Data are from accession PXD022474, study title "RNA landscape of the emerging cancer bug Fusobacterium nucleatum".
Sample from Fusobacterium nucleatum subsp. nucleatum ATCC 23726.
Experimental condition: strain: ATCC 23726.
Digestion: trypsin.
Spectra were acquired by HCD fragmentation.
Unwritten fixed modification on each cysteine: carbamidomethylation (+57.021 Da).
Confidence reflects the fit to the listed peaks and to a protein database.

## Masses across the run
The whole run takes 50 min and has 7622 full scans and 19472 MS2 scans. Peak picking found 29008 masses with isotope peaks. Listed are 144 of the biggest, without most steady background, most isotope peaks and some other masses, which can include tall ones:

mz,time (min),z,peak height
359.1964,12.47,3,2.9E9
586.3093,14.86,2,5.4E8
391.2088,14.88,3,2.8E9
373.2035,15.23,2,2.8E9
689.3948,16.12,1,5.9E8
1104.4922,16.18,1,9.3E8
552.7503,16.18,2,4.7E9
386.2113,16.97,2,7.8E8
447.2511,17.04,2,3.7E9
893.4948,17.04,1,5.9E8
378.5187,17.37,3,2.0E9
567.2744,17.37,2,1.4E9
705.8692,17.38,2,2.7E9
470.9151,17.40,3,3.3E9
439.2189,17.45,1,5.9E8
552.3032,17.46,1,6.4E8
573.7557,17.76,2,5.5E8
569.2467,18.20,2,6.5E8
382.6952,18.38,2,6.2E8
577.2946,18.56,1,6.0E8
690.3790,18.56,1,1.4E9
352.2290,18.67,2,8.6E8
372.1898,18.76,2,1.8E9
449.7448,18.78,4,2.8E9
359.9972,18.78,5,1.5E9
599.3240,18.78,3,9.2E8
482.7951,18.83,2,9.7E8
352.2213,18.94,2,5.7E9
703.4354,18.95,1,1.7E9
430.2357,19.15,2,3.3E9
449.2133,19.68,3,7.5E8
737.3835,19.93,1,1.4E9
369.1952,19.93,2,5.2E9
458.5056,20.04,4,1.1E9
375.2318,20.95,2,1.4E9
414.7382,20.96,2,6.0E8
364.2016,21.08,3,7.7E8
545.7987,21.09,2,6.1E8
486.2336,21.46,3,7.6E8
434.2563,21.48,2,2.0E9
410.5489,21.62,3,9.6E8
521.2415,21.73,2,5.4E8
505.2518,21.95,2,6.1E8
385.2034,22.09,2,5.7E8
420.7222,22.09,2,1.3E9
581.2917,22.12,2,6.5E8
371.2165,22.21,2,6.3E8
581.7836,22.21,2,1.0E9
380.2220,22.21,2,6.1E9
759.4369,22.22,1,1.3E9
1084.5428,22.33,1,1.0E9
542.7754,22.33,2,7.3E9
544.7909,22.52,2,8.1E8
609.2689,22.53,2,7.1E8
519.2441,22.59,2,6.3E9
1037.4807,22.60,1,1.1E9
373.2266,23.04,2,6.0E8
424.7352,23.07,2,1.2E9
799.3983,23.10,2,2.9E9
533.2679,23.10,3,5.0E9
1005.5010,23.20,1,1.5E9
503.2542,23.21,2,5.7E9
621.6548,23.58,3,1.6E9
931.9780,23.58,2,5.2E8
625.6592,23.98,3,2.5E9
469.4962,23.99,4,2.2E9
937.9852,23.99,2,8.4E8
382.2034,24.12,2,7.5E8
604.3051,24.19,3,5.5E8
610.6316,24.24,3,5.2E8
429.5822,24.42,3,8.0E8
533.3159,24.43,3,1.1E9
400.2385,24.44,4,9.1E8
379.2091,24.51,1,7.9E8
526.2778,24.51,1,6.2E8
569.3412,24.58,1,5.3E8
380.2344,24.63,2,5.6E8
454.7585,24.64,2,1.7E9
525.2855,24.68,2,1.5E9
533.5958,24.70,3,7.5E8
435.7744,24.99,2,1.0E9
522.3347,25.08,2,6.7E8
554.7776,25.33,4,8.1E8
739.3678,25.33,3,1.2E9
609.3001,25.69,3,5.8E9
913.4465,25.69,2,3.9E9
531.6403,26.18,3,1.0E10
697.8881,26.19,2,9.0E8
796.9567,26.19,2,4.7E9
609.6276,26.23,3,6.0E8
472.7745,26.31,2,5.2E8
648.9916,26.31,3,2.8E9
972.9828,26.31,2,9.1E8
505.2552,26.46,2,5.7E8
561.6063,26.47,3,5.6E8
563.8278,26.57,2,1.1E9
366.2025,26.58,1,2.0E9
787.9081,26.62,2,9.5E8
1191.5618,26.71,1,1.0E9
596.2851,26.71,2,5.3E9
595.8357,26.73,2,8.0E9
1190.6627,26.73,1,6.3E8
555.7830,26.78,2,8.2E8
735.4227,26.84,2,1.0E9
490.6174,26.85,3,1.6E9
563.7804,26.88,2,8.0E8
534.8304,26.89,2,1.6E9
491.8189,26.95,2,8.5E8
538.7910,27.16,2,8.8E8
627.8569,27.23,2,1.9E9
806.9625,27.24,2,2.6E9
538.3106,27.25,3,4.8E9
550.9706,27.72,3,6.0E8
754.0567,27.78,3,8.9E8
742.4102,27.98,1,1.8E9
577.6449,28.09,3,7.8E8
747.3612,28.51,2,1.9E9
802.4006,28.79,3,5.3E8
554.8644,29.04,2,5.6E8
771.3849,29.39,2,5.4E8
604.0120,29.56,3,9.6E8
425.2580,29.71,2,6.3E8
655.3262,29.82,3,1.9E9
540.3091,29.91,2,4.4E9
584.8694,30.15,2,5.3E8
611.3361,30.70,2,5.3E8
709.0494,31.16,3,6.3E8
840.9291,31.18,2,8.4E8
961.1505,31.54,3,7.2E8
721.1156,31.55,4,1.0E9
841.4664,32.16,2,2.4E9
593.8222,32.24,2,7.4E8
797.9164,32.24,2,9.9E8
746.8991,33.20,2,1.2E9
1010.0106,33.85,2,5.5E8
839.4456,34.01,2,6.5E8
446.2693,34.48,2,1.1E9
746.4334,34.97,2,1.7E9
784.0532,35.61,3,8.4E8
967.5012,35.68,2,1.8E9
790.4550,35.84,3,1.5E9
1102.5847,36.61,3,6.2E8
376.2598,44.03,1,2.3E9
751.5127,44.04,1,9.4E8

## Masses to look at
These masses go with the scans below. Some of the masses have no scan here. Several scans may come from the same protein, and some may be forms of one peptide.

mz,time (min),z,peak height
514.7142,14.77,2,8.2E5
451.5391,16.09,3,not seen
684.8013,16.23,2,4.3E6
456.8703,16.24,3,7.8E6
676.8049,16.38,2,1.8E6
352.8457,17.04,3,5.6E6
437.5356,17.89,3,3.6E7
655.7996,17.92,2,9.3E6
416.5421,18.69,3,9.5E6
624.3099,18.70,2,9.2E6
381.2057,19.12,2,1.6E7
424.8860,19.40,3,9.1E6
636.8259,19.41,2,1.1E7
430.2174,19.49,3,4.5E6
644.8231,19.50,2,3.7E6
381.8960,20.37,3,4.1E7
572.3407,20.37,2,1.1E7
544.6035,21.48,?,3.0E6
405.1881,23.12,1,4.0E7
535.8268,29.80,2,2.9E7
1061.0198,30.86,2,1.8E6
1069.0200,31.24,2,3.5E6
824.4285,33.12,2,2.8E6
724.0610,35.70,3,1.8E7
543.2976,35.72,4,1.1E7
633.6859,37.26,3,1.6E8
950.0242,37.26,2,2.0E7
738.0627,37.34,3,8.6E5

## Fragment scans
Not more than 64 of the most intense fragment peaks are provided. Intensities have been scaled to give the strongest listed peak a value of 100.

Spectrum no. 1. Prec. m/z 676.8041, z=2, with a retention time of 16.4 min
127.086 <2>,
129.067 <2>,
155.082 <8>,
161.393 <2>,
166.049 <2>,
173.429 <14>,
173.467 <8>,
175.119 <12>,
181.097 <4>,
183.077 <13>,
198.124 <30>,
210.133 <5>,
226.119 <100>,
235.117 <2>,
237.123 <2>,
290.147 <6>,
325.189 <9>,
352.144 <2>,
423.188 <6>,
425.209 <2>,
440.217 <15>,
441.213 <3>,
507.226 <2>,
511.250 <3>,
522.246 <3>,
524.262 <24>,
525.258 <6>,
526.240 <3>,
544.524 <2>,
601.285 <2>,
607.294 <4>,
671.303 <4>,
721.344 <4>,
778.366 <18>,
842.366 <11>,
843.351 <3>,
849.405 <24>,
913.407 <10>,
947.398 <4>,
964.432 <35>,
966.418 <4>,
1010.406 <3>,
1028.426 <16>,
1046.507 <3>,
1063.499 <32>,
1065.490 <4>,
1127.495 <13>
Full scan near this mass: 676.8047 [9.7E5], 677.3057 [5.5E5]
Peak assignments: 129.067: internal-AG; 175.119: y1; 198.124: a2; 226.119: b2; 290.147: y2; 325.189: b3; 423.188: b4-17; 440.217: b4; 507.226: y4-17; 511.250: b5; 524.262: y4; 607.294: y5-64; 671.303: y5; 721.344: y6-64; 778.366: y7-64; 842.366: y7; 849.405: y8-64; 913.407: y8; 964.432: y9-64; 1010.406: y9-18; 1028.426: y9; 1063.499: y10-64; 1127.495: y10
Putative peptide: [Delta:H(2)C(2)]-AQVDAGNM[Oxidation]PHDR (confidence 85%); or other (confidence 15%)
Protein: Electron transfer flavoprotein FAD-binding domain protein (etfA, D5RDU7)

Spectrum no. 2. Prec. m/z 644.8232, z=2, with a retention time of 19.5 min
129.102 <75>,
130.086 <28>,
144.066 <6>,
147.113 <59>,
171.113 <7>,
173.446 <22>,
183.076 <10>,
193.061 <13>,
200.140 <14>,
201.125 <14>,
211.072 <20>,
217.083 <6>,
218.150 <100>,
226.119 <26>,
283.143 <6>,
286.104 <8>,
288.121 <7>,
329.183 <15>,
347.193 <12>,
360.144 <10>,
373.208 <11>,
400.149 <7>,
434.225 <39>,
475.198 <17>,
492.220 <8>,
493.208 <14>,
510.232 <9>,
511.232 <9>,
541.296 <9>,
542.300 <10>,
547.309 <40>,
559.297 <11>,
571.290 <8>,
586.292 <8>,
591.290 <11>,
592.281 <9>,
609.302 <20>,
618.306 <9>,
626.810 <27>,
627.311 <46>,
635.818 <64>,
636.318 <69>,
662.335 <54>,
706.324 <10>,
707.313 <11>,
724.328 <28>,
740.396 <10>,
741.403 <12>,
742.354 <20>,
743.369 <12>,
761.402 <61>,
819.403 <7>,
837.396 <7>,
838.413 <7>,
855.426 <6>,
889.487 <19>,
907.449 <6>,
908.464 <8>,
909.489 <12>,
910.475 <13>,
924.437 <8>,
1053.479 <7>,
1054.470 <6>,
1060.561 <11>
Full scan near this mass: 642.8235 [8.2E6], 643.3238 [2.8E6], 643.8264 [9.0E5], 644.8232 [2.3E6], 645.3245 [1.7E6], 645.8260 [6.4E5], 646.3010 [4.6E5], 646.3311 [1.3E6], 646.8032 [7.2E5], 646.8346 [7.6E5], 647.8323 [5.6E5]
Peak assignments: 129.102: y1-18; 130.086: y1-17; 144.066: a1; 147.113: y1; 200.140: y2-18; 201.125: y2-17; 211.072: b2-18; 217.083: internal-SE; 218.150: y2; 286.104: b3; 288.121: internal-SEA; 329.183: y3-18; 347.193: y3; 400.149: b4; 434.225: y4; 510.232: b5-18; 547.309: y5; 559.297: y11^2; 609.302: b6-18; 627.311: b6; 635.818: precursor-18^2; 636.318: precursor-18^2 M+1; 662.335: y6; 724.328: b7-18; 761.402: y7; 855.426: b8; 924.437: b9-18; 1053.479: b10-18; 1054.470: b10-17; 1060.561: y10
Putative peptide: [Acetyl]-EGGNKVDISEAK (confidence 90%)
Protein: Electron transfer flavoprotein FAD-binding domain protein (etfA, D5RDU7)

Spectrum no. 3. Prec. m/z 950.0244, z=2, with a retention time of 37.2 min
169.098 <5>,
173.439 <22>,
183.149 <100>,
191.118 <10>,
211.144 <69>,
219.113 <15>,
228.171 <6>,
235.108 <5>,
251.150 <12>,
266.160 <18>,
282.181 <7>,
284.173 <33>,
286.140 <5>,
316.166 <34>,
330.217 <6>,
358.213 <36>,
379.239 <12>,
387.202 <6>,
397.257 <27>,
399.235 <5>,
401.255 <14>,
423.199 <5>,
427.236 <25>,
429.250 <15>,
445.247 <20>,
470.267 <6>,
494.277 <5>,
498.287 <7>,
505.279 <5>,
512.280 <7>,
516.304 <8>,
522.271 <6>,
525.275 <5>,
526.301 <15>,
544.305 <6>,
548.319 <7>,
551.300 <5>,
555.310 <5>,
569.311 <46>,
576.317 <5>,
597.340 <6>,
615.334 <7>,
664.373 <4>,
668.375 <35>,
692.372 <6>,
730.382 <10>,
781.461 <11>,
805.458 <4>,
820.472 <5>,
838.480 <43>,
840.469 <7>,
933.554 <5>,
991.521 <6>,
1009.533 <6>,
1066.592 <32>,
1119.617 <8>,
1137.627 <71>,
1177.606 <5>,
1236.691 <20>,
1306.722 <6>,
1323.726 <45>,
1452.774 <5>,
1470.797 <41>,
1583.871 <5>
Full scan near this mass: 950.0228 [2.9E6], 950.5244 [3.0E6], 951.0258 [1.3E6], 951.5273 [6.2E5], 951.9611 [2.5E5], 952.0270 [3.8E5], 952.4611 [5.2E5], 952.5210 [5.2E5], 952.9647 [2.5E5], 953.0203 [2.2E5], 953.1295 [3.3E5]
Peak assignments: 169.098: internal-AP; 183.149: internal-PI-28; 191.118: a2; 211.144: internal-PI; 219.113: b2; 235.108: internal-FS; 251.150: internal-LH; 266.160: y2-18; 282.181: internal-API; 284.173: y2; 286.140: internal-VAD; 316.166: b3; 358.213: internal-PIF; 397.257: y3; 401.255: a4; 423.199: internal-GDLH; 429.250: b4; 445.247: internal-PIFS; 494.277: y4-18; 512.280: y4; 551.300: y5-18; 569.311: y5; 576.317: b5; 668.375: y6; 781.461: y7; 820.472: y8-18; 838.480: y8; 933.554: y9-18; 1066.592: y10; 1119.617: y11-18; 1137.627: y11; 1236.691: y12; 1323.726: y13; 1452.774: y14-18; 1470.797: y14; 1583.871: y15
Putative peptide: FAPIFSVADLGIVGDLHK (confidence 99%)
Protein: Electron transfer flavoprotein FAD-binding domain protein (etfA, D5RDU7)

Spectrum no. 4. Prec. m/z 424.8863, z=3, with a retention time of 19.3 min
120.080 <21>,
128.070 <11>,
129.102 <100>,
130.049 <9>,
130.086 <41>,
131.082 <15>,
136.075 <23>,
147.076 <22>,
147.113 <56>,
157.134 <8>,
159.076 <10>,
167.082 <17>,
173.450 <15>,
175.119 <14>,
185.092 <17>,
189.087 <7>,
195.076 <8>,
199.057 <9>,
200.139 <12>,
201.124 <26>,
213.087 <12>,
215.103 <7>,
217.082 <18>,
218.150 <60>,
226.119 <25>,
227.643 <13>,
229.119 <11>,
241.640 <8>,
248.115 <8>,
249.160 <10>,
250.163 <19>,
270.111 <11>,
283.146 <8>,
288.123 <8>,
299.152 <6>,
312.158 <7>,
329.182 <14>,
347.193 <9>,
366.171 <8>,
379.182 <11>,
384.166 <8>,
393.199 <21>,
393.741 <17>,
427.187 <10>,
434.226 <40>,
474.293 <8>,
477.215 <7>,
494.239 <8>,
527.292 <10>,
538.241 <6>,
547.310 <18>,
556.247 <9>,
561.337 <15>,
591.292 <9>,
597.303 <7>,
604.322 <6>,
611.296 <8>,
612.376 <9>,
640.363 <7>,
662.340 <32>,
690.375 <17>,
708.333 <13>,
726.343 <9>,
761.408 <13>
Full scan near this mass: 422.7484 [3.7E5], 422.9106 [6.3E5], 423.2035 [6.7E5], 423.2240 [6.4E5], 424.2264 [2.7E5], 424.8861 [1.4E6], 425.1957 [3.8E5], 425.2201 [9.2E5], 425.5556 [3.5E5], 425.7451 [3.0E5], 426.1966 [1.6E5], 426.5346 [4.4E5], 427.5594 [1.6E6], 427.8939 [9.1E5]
Compared with scan 2, this peptide measures about 15.99 Da lighter. The peaks in common include that scan's y1, y2, y3, y4, y5, y6 and y7. Shifted by that mass: scan 2's b3 to 270.111.
Peak assignments: 128.070: a1; 129.102: y1-18; 130.086: y1-17; 147.113: y1; 185.092: a2; 195.076: b2-18; 200.139: y2-18; 201.124: y2-17; 213.087: b2; 218.150: y2; 248.115: b5-17^2; 270.111: b3; 329.182: y3-18; 347.193: y3; 434.226: y4; 494.239: b5-18; 547.310: y5; 662.340: y6; 708.333: b7-18; 726.343: b7; 761.408: y7
Putative peptide: [Delta:H(2)C(2)]-EGGNKVDISEAK (confidence 85%); or other (confidence 15%)
Protein: Electron transfer flavoprotein FAD-binding domain protein (etfA, D5RDU7)

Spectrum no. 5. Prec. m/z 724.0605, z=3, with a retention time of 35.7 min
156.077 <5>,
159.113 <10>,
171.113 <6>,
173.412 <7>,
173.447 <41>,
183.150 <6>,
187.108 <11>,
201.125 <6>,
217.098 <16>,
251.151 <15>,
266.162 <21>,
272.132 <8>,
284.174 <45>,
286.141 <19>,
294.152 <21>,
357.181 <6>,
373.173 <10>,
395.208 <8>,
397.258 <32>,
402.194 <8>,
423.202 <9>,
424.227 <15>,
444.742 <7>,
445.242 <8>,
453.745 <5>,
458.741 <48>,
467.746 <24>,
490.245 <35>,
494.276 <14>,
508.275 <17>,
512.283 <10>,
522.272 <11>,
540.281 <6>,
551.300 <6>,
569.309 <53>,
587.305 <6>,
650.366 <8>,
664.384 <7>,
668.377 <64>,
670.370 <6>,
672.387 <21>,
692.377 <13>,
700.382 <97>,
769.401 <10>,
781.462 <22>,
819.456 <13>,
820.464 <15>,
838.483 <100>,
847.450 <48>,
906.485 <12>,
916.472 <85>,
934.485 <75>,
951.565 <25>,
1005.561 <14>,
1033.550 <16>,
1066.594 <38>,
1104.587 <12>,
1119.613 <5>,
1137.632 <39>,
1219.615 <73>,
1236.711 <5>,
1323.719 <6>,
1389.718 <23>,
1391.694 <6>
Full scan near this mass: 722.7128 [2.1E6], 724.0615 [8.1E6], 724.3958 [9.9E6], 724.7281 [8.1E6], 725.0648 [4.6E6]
Compared with scan 3, this peptide measures about 271.13 Da heavier. Shared peaks include scan 3's y5, y6, y7, y8, y10, y11, y12 and y13. Moved by the same mass: that scan's b2 to 490.245 (b4 here), b3 to 587.305 (b5 here), b4 to 700.382 (b6 here), b5 to 847.450 (b7 here).
Peak assignments: 159.113: internal-SV-28; 171.113: internal-VA; 187.108: internal-SV; 251.151: internal-LH; 266.162: y2-18; 284.174: y2; 286.141: internal-VAD; 294.152: b5^2; 357.181: internal-ADLG; 373.173: internal-SVAD; 397.258: y3; 423.202: internal-GDLH; 424.227: b7^2; 458.741: b8-18^2; 467.746: b8^2; 490.245: b4; 494.276: y4-18; 508.275: b9-18^2; 512.283: y4; 551.300: y5-18; 569.309: y5; 587.305: b5; 650.366: y6-18; 668.377: y6; 672.387: a6; 700.382: b6; 781.462: y7; 819.456: a7; 820.464: y8-18; 838.483: y8; 847.450: b7; 906.485: a8; 916.472: b8-18; 934.485: b8; 951.565: y9; 1005.561: a9; 1033.550: b9; 1066.594: y10; 1104.587: b10; 1119.613: y11-18; 1137.632: y11; 1219.615: b11; 1236.711: y12; 1323.719: y13; 1389.718: b13
Putative peptide: DRFAPIFSVADLGIVGDLHK (confidence 99%)
Protein: Electron transfer flavoprotein FAD-binding domain protein (etfA, D5RDU7)

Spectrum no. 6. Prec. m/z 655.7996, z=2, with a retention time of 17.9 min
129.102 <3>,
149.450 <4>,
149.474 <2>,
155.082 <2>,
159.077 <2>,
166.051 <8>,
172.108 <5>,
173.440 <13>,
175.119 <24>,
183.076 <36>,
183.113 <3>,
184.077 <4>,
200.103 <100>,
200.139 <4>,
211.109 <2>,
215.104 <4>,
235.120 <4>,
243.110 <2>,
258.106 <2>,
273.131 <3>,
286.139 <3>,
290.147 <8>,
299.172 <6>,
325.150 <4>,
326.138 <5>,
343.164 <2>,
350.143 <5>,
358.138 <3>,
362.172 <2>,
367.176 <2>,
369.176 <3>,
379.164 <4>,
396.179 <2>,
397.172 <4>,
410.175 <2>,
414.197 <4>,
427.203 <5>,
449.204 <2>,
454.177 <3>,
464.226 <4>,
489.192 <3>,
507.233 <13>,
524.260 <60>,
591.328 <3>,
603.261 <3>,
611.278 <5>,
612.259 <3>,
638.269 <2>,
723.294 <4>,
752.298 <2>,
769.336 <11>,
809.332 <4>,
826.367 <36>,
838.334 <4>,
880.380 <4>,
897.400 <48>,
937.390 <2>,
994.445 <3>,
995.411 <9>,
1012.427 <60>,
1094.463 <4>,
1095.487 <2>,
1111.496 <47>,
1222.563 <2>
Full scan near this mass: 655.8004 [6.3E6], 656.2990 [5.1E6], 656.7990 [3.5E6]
Against scan 1, the neutral mass is about 42.01 Da lighter. Shared peaks include scan 1's y1, y2 and y4.
Peak assignments: 172.108: a2; 175.119: y1; 183.076: b2-17; 184.077: b2-17 M+1; 200.103: b2; 215.104: internal-VD; 235.120: internal-PH; 243.110: internal-AGN; 286.139: internal-VDA; 290.147: y2; 299.172: b3; 343.164: internal-QVD; 358.138: internal-DAGN; 397.172: b4-17; 410.175: y3-17; 414.197: b4; 427.203: y3; 449.204: y8^2; 507.233: y4-17; 524.260: y4; 611.278: y11-18^2; 638.269: y5-17; 769.336: y6; 809.332: y7-17; 826.367: y7; 880.380: y8-17; 897.400: y8; 1012.427: y9; 1094.463: y10-17; 1111.496: y10
Putative peptide: AQVDAGNMPHDR (confidence 99%)
Protein: Electron transfer flavoprotein FAD-binding domain protein (etfA, D5RDU7)

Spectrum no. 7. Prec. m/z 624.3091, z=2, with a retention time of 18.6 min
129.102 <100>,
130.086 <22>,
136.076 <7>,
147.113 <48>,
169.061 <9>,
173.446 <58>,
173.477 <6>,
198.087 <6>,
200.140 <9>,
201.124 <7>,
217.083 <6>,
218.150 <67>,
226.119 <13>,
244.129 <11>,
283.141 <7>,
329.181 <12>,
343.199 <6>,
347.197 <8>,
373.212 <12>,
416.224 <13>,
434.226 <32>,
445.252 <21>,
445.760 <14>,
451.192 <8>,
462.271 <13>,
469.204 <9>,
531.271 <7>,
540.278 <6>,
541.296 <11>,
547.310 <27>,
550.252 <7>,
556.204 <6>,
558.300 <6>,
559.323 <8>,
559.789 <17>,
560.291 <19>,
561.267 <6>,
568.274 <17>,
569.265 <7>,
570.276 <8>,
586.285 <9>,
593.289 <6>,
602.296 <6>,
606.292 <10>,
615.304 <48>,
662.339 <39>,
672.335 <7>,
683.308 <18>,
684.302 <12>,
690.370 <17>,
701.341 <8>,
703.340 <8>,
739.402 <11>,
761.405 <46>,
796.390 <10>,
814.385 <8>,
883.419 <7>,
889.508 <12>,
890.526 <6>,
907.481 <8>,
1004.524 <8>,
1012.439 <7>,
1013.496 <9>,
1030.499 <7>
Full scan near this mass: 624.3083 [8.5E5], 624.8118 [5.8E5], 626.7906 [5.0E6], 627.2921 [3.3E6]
Compared with scan 4, the neutral mass is about 25.03 Da lighter. Shared peaks include scan 4's y1, y2, y3, y4, y5, y6 and y7.
Peak assignments: 129.102: y1-18; 130.086: y1-17; 147.113: y1; 169.061: b2-18; 200.140: y2-18; 201.124: y2-17; 217.083: internal-SE; 218.150: y2; 244.129: internal-N[Deamidated]K; 329.181: y3-18; 343.199: internal-N[Deamidated]KV; 347.197: y3; 434.226: y4; 445.252: y8^2; 469.204: b5-18; 531.271: y10^2; 547.310: y5; 559.789: y11^2; 560.291: y11^2 M+1; 568.274: b6-18; 569.265: b6-17; 586.285: b6; 615.304: precursor-18^2; 662.339: y6; 683.308: b7-18; 761.405: y7; 796.390: b8-18; 814.385: b8; 883.419: b9-18; 889.508: y8; 1004.524: y9
Putative peptide: EGGN[Deamidated]KVDISEAK (confidence 99%)
Protein: Electron transfer flavoprotein FAD-binding domain protein (etfA, D5RDU7)

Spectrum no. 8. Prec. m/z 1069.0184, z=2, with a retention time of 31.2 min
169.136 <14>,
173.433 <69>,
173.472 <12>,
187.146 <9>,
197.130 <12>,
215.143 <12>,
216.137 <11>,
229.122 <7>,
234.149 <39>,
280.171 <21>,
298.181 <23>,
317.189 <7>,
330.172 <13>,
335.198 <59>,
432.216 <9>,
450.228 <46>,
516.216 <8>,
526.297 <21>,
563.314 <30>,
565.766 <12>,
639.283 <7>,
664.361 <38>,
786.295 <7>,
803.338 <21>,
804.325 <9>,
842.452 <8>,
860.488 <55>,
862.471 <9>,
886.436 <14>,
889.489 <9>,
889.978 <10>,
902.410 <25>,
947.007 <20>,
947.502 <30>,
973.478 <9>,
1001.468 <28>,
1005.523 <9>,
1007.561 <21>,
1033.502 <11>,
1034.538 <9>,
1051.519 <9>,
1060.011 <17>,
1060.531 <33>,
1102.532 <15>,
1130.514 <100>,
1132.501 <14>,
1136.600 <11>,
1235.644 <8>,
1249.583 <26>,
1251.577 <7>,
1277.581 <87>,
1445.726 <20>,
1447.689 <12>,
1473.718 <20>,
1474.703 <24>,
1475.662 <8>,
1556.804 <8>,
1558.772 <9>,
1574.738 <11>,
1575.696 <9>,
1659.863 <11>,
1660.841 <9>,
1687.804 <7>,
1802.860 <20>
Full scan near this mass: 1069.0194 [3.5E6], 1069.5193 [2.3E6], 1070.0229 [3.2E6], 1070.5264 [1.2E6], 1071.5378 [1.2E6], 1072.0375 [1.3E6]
Peak assignments: 169.136: internal-PV-28; 187.146: internal-TL-28; 197.130: internal-PV; 215.143: internal-TL; 216.137: y2-18; 229.122: internal-EV; 234.149: y2; 280.171: internal-PVT-18; 298.181: internal-PVT; 317.189: y3-18; 330.172: internal-TLD; 335.198: y3; 432.216: y4-18; 450.228: y4; 516.216: b4; 526.297: internal-PVTLD; 563.314: y5; 565.766: b10^2; 639.283: b11^2; 664.361: y6; 786.295: b7-17; 803.338: b7; 860.488: y8; 889.489: y16^2; 902.410: b8; 947.007: y17^2; 947.502: y17^2 M+1; 973.478: a9; 1001.468: b9; 1007.561: y9; 1060.011: precursor-18^2; 1060.531: precursor-17^2; 1130.514: b10; 1136.600: y10; 1249.583: a11; 1277.581: b11; 1473.718: b13; 1574.738: b14; 1802.860: b16
Putative peptide: [Acetyl]-SDDRTGEVVEFPVTLDTSK (confidence 60%); or other (confidence 40%)
Protein: Electron transfer flavoprotein FAD-binding domain protein (etfA, D5RDU7), if the peptide is right

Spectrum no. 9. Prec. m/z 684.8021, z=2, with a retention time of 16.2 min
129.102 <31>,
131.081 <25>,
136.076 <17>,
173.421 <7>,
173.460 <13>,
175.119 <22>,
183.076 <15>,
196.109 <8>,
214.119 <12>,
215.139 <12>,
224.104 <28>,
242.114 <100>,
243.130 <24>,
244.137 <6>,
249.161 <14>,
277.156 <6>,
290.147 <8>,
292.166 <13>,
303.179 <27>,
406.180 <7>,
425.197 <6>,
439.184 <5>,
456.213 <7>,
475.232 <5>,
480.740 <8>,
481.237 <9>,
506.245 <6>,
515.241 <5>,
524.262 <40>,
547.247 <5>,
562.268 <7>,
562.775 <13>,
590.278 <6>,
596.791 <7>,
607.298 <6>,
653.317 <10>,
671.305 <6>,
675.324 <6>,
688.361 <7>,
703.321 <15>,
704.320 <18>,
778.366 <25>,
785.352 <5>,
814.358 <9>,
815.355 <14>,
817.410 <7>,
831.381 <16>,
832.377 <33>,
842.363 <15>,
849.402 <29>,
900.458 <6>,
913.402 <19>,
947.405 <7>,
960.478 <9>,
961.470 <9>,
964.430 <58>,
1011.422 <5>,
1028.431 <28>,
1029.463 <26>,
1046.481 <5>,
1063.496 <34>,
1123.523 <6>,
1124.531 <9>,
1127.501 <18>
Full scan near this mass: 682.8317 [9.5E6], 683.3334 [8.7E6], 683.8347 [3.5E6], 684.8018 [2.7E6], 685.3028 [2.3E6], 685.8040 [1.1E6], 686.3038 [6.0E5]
Compared with scan 1, this peptide measures about 16.00 Da heavier. Shared peaks include that scan's y1, y2, y4, y5, y7, y8, y9 and y10. Shifted by that mass: scan 1's b2 to 242.114, b4 to 456.213.
Peak assignments: 175.119: y1; 214.119: a2; 224.104: b2-18; 242.114: b2; 290.147: y2; 439.184: b4-17; 456.213: b4; 506.245: y4-18; 524.262: y4; 607.298: y5-64; 671.305: y5; 778.366: y7-64; 842.363: y7; 849.402: y8-64; 913.402: y8; 964.430: y9-64; 1028.431: y9; 1063.496: y10-64; 1127.501: y10
Putative peptide: [Acetyl]-AQVDAGNM[Oxidation]PHDR (confidence 85%); or other (confidence 15%)
Protein: Electron transfer flavoprotein FAD-binding domain protein (etfA, D5RDU7)

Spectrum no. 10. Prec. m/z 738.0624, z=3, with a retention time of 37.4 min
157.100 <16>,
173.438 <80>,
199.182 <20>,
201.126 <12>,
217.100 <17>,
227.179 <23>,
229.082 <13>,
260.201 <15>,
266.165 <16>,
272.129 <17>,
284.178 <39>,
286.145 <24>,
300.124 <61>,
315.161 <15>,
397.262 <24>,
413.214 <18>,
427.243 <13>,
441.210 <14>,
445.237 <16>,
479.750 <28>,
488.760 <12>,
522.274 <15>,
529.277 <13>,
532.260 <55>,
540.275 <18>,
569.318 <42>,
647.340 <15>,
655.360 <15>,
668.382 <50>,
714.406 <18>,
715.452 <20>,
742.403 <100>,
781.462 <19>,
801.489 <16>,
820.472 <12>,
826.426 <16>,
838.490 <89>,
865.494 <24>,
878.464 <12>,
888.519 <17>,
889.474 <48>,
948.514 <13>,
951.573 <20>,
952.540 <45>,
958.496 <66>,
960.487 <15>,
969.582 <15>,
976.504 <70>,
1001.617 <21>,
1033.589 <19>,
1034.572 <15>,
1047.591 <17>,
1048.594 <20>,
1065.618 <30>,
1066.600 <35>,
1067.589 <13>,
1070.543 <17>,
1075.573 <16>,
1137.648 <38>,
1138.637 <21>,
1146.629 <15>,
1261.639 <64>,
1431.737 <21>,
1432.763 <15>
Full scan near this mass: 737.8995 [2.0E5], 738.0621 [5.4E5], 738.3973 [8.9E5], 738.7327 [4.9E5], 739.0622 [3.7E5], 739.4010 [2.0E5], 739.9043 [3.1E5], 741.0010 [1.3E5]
Compared with scan 5, the neutral mass is about 42.01 Da heavier. The peaks in common include that scan's y2, y3, y6, y7, y8, y9, y10 and y11. Moved by the same mass, divided by the ion's charge: scan 5's b4 to 532.260, b5^2 to 315.161, b6 to 742.403, b7 to 889.474, b7^2 to 445.237.
Peak assignments: 157.100: internal-VG; 266.165: y2-18; 272.129: internal-VGD; 284.178: y2; 286.145: internal-VAD; 315.161: b5^2; 397.262: y3; 445.237: b7^2; 479.750: b8-18^2; 488.760: b8^2; 529.277: b9-18^2; 532.260: b4; 569.318: y11^2; 668.382: y6; 714.406: a6; 742.403: b6; 781.462: y7; 820.472: y8-18; 838.490: y8; 889.474: b7; 948.514: a8; 951.573: y9; 958.496: b8-18; 976.504: b8; 1048.594: y10-18; 1066.600: y10; 1075.573: b9; 1137.648: y11; 1261.639: b11; 1431.737: b13
Putative peptide: [Acetyl]-DRFAPIFSVADLGIVGDLHK (confidence 60%); or other (confidence 40%)
Protein: Electron transfer flavoprotein FAD-binding domain protein (etfA, D5RDU7), if the peptide is right

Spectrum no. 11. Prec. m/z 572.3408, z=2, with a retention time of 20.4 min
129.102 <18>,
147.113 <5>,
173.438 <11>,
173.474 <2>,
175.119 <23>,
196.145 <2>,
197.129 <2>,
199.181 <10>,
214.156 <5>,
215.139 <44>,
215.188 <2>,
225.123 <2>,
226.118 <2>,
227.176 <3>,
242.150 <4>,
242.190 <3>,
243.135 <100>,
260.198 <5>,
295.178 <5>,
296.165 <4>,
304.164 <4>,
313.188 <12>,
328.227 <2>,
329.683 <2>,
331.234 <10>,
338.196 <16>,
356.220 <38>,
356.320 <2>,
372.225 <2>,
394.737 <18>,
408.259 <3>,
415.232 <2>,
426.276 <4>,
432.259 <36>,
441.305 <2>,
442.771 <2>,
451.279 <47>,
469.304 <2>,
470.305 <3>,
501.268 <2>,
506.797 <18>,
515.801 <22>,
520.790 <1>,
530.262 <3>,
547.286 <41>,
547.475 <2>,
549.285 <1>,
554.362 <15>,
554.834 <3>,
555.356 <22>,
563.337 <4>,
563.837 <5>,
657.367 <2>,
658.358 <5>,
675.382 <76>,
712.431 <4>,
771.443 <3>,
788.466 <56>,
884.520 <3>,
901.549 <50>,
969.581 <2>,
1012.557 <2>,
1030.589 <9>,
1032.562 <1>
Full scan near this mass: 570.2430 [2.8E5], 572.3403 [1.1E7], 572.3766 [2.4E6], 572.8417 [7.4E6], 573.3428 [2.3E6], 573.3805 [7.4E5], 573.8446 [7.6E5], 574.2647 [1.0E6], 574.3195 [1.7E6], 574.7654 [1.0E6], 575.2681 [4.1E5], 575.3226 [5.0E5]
Peak assignments: 175.119: y1; 199.181: internal-LL-28; 215.139: a2; 225.123: b2-18; 227.176: internal-LL; 242.190: internal-LK; 243.135: b2; 304.164: y2; 328.227: a3; 329.683: y5-17^2; 338.196: y5^2; 356.220: b3; 372.225: internal-KDK; 394.737: y6^2; 415.232: y3-17; 432.259: y3; 442.771: y7-17^2; 451.279: y7^2; 469.304: b4; 501.268: internal-KDKE; 506.797: y8-18^2; 515.801: y8^2; 530.262: y4-17; 547.286: y4; 563.337: precursor-18^2; 563.837: precursor-18^2 M+1; 657.367: y5-18; 658.358: y5-17; 675.382: y5; 712.431: b6; 771.443: y6-17; 788.466: y6; 884.520: y7-17; 901.549: y7; 1030.589: y8
Putative peptide: LELLKDKER (confidence 99%)
Protein: Electron transfer flavoprotein FAD-binding domain protein (etfA, D5RDU7)

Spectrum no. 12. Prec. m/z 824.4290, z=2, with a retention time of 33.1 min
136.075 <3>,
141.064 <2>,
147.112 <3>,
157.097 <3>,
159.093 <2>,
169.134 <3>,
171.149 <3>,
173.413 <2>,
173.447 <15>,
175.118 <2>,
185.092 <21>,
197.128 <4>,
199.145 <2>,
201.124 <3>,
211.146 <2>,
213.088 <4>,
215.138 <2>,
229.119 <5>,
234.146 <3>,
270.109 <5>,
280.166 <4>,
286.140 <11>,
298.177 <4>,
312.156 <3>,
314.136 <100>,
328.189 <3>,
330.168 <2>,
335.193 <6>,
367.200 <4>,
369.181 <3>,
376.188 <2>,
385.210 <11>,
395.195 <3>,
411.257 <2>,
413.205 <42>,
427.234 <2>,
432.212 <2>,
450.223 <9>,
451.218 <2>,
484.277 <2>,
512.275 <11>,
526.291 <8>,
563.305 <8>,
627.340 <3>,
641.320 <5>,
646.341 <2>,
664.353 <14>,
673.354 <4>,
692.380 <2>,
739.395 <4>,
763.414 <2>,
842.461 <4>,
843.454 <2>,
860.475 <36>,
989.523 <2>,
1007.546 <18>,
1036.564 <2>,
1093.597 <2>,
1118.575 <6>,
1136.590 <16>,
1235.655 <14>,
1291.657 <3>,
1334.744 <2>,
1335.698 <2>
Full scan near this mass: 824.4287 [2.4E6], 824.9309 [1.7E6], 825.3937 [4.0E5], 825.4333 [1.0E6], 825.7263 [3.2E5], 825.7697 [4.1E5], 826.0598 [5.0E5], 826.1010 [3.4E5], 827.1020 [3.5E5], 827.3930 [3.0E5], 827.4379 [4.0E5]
Peak assignments: 147.112: y1; 157.097: a2; 169.134: internal-PV-28; 171.149: internal-VV-28; 185.092: b2; 197.128: internal-PV; 199.145: internal-VV; 201.124: internal-VT; 215.138: internal-TL; 229.119: internal-EV; 234.146: y2; 280.166: internal-PVT-18; 286.140: a3; 298.177: internal-PVT; 312.156: internal-TLD-18; 314.136: b3; 328.189: internal-EVV; 330.168: internal-TLD; 335.193: y3; 376.188: internal-VEF; 385.210: a4; 395.195: b4-18; 413.205: b4; 432.212: y4-18; 450.223: y4; 484.277: a5; 512.275: b5; 526.291: internal-PVTLD; 563.305: y5; 627.340: internal-PVTLDT; 641.320: b6; 646.341: y6-18; 664.353: y6; 842.461: y8-18; 843.454: y8-17; 860.475: y8; 1007.546: y9; 1118.575: y10-18; 1136.590: y10; 1235.655: y11
Putative peptide: [Delta:H(2)C(2)]-TGEVVEFPVTLDTSK (confidence 90%)
Protein: Electron transfer flavoprotein FAD-binding domain protein (etfA, D5RDU7)

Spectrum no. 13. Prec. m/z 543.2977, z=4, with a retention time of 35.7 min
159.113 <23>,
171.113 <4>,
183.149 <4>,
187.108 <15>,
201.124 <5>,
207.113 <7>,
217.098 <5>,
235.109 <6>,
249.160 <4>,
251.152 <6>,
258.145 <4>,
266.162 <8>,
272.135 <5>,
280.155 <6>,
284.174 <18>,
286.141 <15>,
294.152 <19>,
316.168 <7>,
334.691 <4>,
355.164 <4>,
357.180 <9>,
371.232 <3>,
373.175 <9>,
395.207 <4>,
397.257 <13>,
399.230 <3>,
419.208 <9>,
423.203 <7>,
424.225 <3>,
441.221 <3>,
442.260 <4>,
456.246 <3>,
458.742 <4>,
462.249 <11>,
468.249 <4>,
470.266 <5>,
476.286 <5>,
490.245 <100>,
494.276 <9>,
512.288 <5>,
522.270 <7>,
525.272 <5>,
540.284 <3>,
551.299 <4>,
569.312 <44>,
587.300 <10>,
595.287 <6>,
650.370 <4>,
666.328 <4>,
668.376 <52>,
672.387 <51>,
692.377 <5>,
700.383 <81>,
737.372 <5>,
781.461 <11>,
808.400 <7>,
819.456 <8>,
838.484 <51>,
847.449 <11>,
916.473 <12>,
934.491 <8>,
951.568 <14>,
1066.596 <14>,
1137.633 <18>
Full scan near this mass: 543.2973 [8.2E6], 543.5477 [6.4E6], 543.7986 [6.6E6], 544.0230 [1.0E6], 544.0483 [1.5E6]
Same neutral mass as scan 5, at another charge and at about the same time. Recurring here: that scan's y4, y5, y6, y7, y8, y9, y10 and y11.
Peak assignments: 159.113: internal-SV-28; 171.113: internal-VA; 187.108: internal-SV; 207.113: internal-FS-28; 217.098: internal-FS-18; 235.109: internal-FS; 251.152: internal-LH; 258.145: internal-SVA; 266.162: y2-18; 272.135: b2; 284.174: y2; 286.141: internal-VAD; 294.152: b5^2; 316.168: internal-FAP; 334.691: y6^2; 357.180: internal-ADLG; 373.175: internal-SVAD; 397.257: y3; 399.230: internal-VADL; 419.208: b3; 423.203: internal-GDLH; 424.225: b7^2; 458.742: b8-18^2; 462.249: a4; 476.286: y9^2; 490.245: b4; 494.276: y4-18; 512.288: y4; 551.299: y5-18; 569.312: y5; 587.300: b5; 650.370: y6-18; 668.376: y6; 672.387: a6; 700.383: b6; 781.461: y7; 819.456: a7; 838.484: y8; 847.449: b7; 916.473: b8-18; 934.491: b8; 951.568: y9; 1066.596: y10; 1137.633: y11
Putative peptide: DRFAPIFSVADLGIVGDLHK (confidence 99%)
Protein: Electron transfer flavoprotein FAD-binding domain protein (etfA, D5RDU7)

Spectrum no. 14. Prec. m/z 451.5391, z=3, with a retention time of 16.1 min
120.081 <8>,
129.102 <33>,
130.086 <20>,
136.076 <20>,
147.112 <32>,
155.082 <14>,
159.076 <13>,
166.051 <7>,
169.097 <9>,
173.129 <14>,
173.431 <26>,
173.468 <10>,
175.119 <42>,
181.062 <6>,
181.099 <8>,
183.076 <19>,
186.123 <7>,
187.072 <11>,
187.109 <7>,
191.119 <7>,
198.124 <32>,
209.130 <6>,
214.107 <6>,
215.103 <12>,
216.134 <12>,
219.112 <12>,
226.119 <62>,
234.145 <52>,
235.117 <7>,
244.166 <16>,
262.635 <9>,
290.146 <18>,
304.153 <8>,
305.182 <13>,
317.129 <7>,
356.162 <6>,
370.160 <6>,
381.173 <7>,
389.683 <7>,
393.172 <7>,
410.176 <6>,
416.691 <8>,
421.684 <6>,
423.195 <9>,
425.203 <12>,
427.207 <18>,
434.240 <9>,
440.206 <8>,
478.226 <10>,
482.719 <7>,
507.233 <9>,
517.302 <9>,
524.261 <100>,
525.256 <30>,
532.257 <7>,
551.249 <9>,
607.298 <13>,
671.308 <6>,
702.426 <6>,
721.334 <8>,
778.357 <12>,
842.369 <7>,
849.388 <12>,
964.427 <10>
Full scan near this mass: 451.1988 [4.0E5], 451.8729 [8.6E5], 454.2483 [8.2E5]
Same neutral mass as scan 1, in a different charge state and at about the same time. The peaks in common include scan 1's b2, b4, y1, y2, y4 and y7.
Peak assignments: 175.119: y1; 198.124: a2; 214.107: y3^2; 226.119: b2; 262.635: y4^2; 290.146: y2; 389.683: y7-64^2; 393.172: y6^2; 410.176: y3-17; 421.684: y7^2; 423.195: b4-17; 427.207: y3; 440.206: b4; 507.233: y4-17; 524.261: y4; 551.249: b6-17; 607.298: y5-64; 778.357: y7-64; 842.369: y7; 964.427: y9-64
Putative peptide: [Delta:H(2)C(2)]-AQVDAGNM[Oxidation]PHDR (confidence 90%)
Protein: Electron transfer flavoprotein FAD-binding domain protein (etfA, D5RDU7)

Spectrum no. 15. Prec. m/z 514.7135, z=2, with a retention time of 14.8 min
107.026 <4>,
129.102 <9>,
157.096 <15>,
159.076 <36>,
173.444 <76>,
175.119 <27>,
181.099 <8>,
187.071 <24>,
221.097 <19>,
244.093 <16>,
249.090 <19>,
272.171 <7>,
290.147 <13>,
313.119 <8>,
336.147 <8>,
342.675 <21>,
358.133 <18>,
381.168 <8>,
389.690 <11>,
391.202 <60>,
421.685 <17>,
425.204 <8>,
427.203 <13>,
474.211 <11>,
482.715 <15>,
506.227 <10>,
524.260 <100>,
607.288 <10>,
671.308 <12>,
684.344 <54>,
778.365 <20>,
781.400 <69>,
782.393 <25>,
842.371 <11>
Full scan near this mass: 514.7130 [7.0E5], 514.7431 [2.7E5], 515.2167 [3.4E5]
Compared with scan 6, the neutral mass is about 282.17 Da lighter. Recurring here: scan 6's y1, y2, y3 and y4.
Peak assignments: 159.076: a2; 175.119: y1; 187.071: b2; 244.093: b3; 290.147: y2; 336.147: y5^2; 358.133: b4; 421.685: y7^2; 427.203: y3; 482.715: precursor-64^2; 524.260: y4; 842.371: y7
Putative peptide: DAGNM[Oxidation]PHDR (confidence 99%)
Protein: Electron transfer flavoprotein FAD-binding domain protein (etfA, D5RDU7)

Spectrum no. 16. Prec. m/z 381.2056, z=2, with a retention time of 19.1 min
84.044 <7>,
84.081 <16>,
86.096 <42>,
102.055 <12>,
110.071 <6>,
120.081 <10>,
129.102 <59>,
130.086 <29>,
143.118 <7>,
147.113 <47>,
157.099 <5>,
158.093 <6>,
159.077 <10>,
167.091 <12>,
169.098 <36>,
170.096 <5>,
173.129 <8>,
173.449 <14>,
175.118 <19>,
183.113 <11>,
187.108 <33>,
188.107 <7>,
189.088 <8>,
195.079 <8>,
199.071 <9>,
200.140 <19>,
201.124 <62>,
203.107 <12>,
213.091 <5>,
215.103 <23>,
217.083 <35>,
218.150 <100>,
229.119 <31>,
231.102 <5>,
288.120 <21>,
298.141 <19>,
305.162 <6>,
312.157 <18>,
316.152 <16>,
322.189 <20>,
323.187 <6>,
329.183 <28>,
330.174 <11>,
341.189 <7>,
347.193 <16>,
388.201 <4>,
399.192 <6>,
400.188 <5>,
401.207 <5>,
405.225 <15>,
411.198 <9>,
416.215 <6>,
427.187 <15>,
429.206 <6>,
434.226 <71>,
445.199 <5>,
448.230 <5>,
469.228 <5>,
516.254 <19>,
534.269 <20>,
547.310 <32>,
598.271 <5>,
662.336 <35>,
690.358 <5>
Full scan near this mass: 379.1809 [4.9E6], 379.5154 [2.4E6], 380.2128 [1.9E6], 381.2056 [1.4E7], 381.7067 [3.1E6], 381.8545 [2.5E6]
Against scan 7, this peptide measures about 486.21 Da lighter. The peaks in common include scan 7's y1, y2, y3, y4, y5 and y6.
Peak assignments: 84.044: E-18 immonium; 84.081: K-17 immonium; 86.096: L/I immonium; 102.055: E immonium; 129.102: y1-18; 130.086: y1-17; 147.113: y1; 187.108: a2; 189.088: internal-SE-28; 199.071: internal-SE-18; 200.140: y2-18; 201.124: y2-17; 215.103: b2; 217.083: internal-SE; 218.150: y2; 229.119: internal-DI; 288.120: internal-SEA; 298.141: internal-DIS-18; 316.152: internal-DIS; 329.183: y3-18; 347.193: y3; 401.207: internal-ISEA; 416.215: y4-18; 434.226: y4; 547.310: y5; 662.336: y6
Putative peptide: VDISEAK (confidence 99%)
Protein: Electron transfer flavoprotein FAD-binding domain protein (etfA, D5RDU7)

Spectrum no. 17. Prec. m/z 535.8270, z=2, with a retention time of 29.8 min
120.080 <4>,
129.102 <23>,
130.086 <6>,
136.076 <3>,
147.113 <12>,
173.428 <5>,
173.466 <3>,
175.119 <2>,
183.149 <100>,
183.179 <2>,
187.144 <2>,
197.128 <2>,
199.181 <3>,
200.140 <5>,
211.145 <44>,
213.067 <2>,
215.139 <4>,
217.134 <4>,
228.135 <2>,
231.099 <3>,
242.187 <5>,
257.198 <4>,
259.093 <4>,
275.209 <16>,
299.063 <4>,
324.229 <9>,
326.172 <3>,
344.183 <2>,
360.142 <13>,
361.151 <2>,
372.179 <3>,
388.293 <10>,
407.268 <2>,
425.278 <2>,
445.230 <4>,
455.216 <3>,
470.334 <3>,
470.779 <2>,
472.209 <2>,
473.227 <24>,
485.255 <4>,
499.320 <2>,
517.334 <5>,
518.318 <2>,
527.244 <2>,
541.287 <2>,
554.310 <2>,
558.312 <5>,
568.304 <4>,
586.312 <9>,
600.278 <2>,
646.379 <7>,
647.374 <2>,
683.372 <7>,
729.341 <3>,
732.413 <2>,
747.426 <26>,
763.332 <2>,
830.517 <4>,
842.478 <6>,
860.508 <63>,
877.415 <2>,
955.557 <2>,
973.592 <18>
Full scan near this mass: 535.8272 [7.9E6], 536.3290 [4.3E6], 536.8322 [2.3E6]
Peak assignments: 129.102: y1-18; 130.086: y1-17; 147.113: y1; 183.149: a2; 187.144: internal-LT-28; 197.128: internal-LT-18; 211.145: b2; 215.139: internal-LT; 231.099: internal-TE; 242.187: internal-IK; 257.198: y2-18; 259.093: internal-EE; 275.209: y2; 324.229: b3; 326.172: internal-LTE-18; 344.183: internal-LTE; 360.142: internal-TEE; 372.179: internal-EEI; 388.293: y3; 407.268: b4-18; 425.278: b4; 473.227: internal-LTEE; 499.320: y4-18; 517.334: y4; 646.379: y5; 747.426: y6; 860.508: y7; 973.592: y8
Putative peptide: PILTEEIKK (confidence 99%)
Protein: Electron transfer flavoprotein FAD-binding domain protein (etfA, D5RDU7)

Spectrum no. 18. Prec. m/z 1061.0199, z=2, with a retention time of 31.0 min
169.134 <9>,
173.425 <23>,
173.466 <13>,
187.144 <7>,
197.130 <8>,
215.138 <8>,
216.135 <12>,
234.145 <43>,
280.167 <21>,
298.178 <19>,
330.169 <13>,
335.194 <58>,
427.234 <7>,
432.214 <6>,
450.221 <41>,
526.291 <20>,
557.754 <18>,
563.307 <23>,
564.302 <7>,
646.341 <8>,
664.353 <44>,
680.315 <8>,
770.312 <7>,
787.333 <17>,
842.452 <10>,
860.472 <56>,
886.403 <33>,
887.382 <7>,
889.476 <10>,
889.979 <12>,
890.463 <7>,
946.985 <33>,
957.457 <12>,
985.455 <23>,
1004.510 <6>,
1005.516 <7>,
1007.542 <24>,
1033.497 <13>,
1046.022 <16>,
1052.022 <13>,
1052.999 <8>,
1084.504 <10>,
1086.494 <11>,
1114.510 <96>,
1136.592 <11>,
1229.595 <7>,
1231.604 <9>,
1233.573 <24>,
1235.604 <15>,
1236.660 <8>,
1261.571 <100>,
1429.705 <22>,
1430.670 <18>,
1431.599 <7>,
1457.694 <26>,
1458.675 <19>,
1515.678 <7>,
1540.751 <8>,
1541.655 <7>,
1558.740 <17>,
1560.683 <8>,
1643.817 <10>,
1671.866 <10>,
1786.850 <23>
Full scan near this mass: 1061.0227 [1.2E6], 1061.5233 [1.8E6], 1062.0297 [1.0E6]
Against scan 12, the neutral mass is about 473.18 Da heavier. Shared peaks include scan 12's y2, y3, y4, y5, y6, y8, y9 and y10. Shifted by that mass: that scan's b3 to 787.333 (b7 here), b4 to 886.403 (b8 here), b5 to 985.455 (b9 here), b6 to 1114.510 (b10 here).
Peak assignments: 169.134: internal-PV-28; 187.144: internal-TL-28; 197.130: internal-PV; 215.138: internal-TL; 216.135: y2-18; 234.145: y2; 280.167: internal-PVT-18; 298.178: internal-PVT; 330.169: internal-TLD; 335.194: y3; 432.214: y4-18; 450.221: y4; 526.291: internal-PVTLD; 557.754: b10^2; 563.307: y5; 646.341: y6-18; 664.353: y6; 787.333: b7; 842.452: y8-18; 860.472: y8; 886.403: b8; 889.476: y16^2; 889.979: y16^2 M+1; 946.985: y17^2; 985.455: b9; 1004.510: y18^2; 1007.542: y9; 1052.022: precursor-18^2; 1114.510: b10; 1136.592: y10; 1233.573: a11; 1261.571: b11; 1429.705: a13; 1457.694: b13; 1540.751: b14-18; 1558.740: b14; 1786.850: b16
Putative peptide: [Delta:H(2)C(2)]-SDDRTGEVVEFPVTLDTSK (confidence 60%); or other (confidence 40%)
Protein: Electron transfer flavoprotein FAD-binding domain protein (etfA, D5RDU7), if the peptide is right

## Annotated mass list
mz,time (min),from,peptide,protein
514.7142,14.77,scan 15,DAGNM[Oxidation]PHDR,etfA
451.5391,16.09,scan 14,[Delta:H(2)C(2)]-AQVDAGNM[Oxidation]PHDR,etfA
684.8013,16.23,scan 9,[Acetyl]-AQVDAGNM[Oxidation]PHDR,etfA
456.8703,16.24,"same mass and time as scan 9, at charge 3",[Acetyl]-AQVDAGNM[Oxidation]PHDR,etfA
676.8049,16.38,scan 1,[Delta:H(2)C(2)]-AQVDAGNM[Oxidation]PHDR,etfA
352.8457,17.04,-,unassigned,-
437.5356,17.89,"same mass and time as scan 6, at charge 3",AQVDAGNMPHDR,etfA
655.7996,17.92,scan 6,AQVDAGNMPHDR,etfA
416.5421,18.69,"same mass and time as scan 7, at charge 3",EGGN[Deamidated]KVDISEAK,etfA
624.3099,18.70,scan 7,EGGN[Deamidated]KVDISEAK,etfA
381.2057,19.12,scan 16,VDISEAK,etfA
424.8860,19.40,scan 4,[Delta:H(2)C(2)]-EGGNKVDISEAK,etfA
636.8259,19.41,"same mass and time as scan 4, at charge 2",[Delta:H(2)C(2)]-EGGNKVDISEAK,etfA
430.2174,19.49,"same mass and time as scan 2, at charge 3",[Acetyl]-EGGNKVDISEAK,etfA
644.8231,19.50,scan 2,[Acetyl]-EGGNKVDISEAK,etfA
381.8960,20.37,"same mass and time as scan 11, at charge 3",LELLKDKER,etfA
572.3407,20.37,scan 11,LELLKDKER,etfA
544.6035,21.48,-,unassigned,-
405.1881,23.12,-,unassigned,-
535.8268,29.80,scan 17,PILTEEIKK,etfA
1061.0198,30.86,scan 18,[Delta:H(2)C(2)]-SDDRTGEVVEFPVTLDTSK (uncertain),"etfA, if the peptide is right"
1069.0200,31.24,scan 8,[Acetyl]-SDDRTGEVVEFPVTLDTSK (uncertain),"etfA, if the peptide is right"
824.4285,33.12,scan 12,[Delta:H(2)C(2)]-TGEVVEFPVTLDTSK,etfA
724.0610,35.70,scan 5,DRFAPIFSVADLGIVGDLHK,etfA
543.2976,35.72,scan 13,DRFAPIFSVADLGIVGDLHK,etfA
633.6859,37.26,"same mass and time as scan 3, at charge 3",FAPIFSVADLGIVGDLHK,etfA
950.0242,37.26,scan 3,FAPIFSVADLGIVGDLHK,etfA
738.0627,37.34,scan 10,[Acetyl]-DRFAPIFSVADLGIVGDLHK (uncertain),"etfA, if the peptide is right"

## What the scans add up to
- Scans 1, 2, 3, 4, 5, 6, 7, 9, 11, 12, 13, 14, 15, 16 and 17: 9 peptides of Electron transfer flavoprotein FAD-binding domain protein (etfA, D5RDU7). These scans cover residues 182-190, 234-248, 259-270, 304-315, 356-375 and 378-386 of its 391 residues. Scans 8, 10 and 18 may belong here too.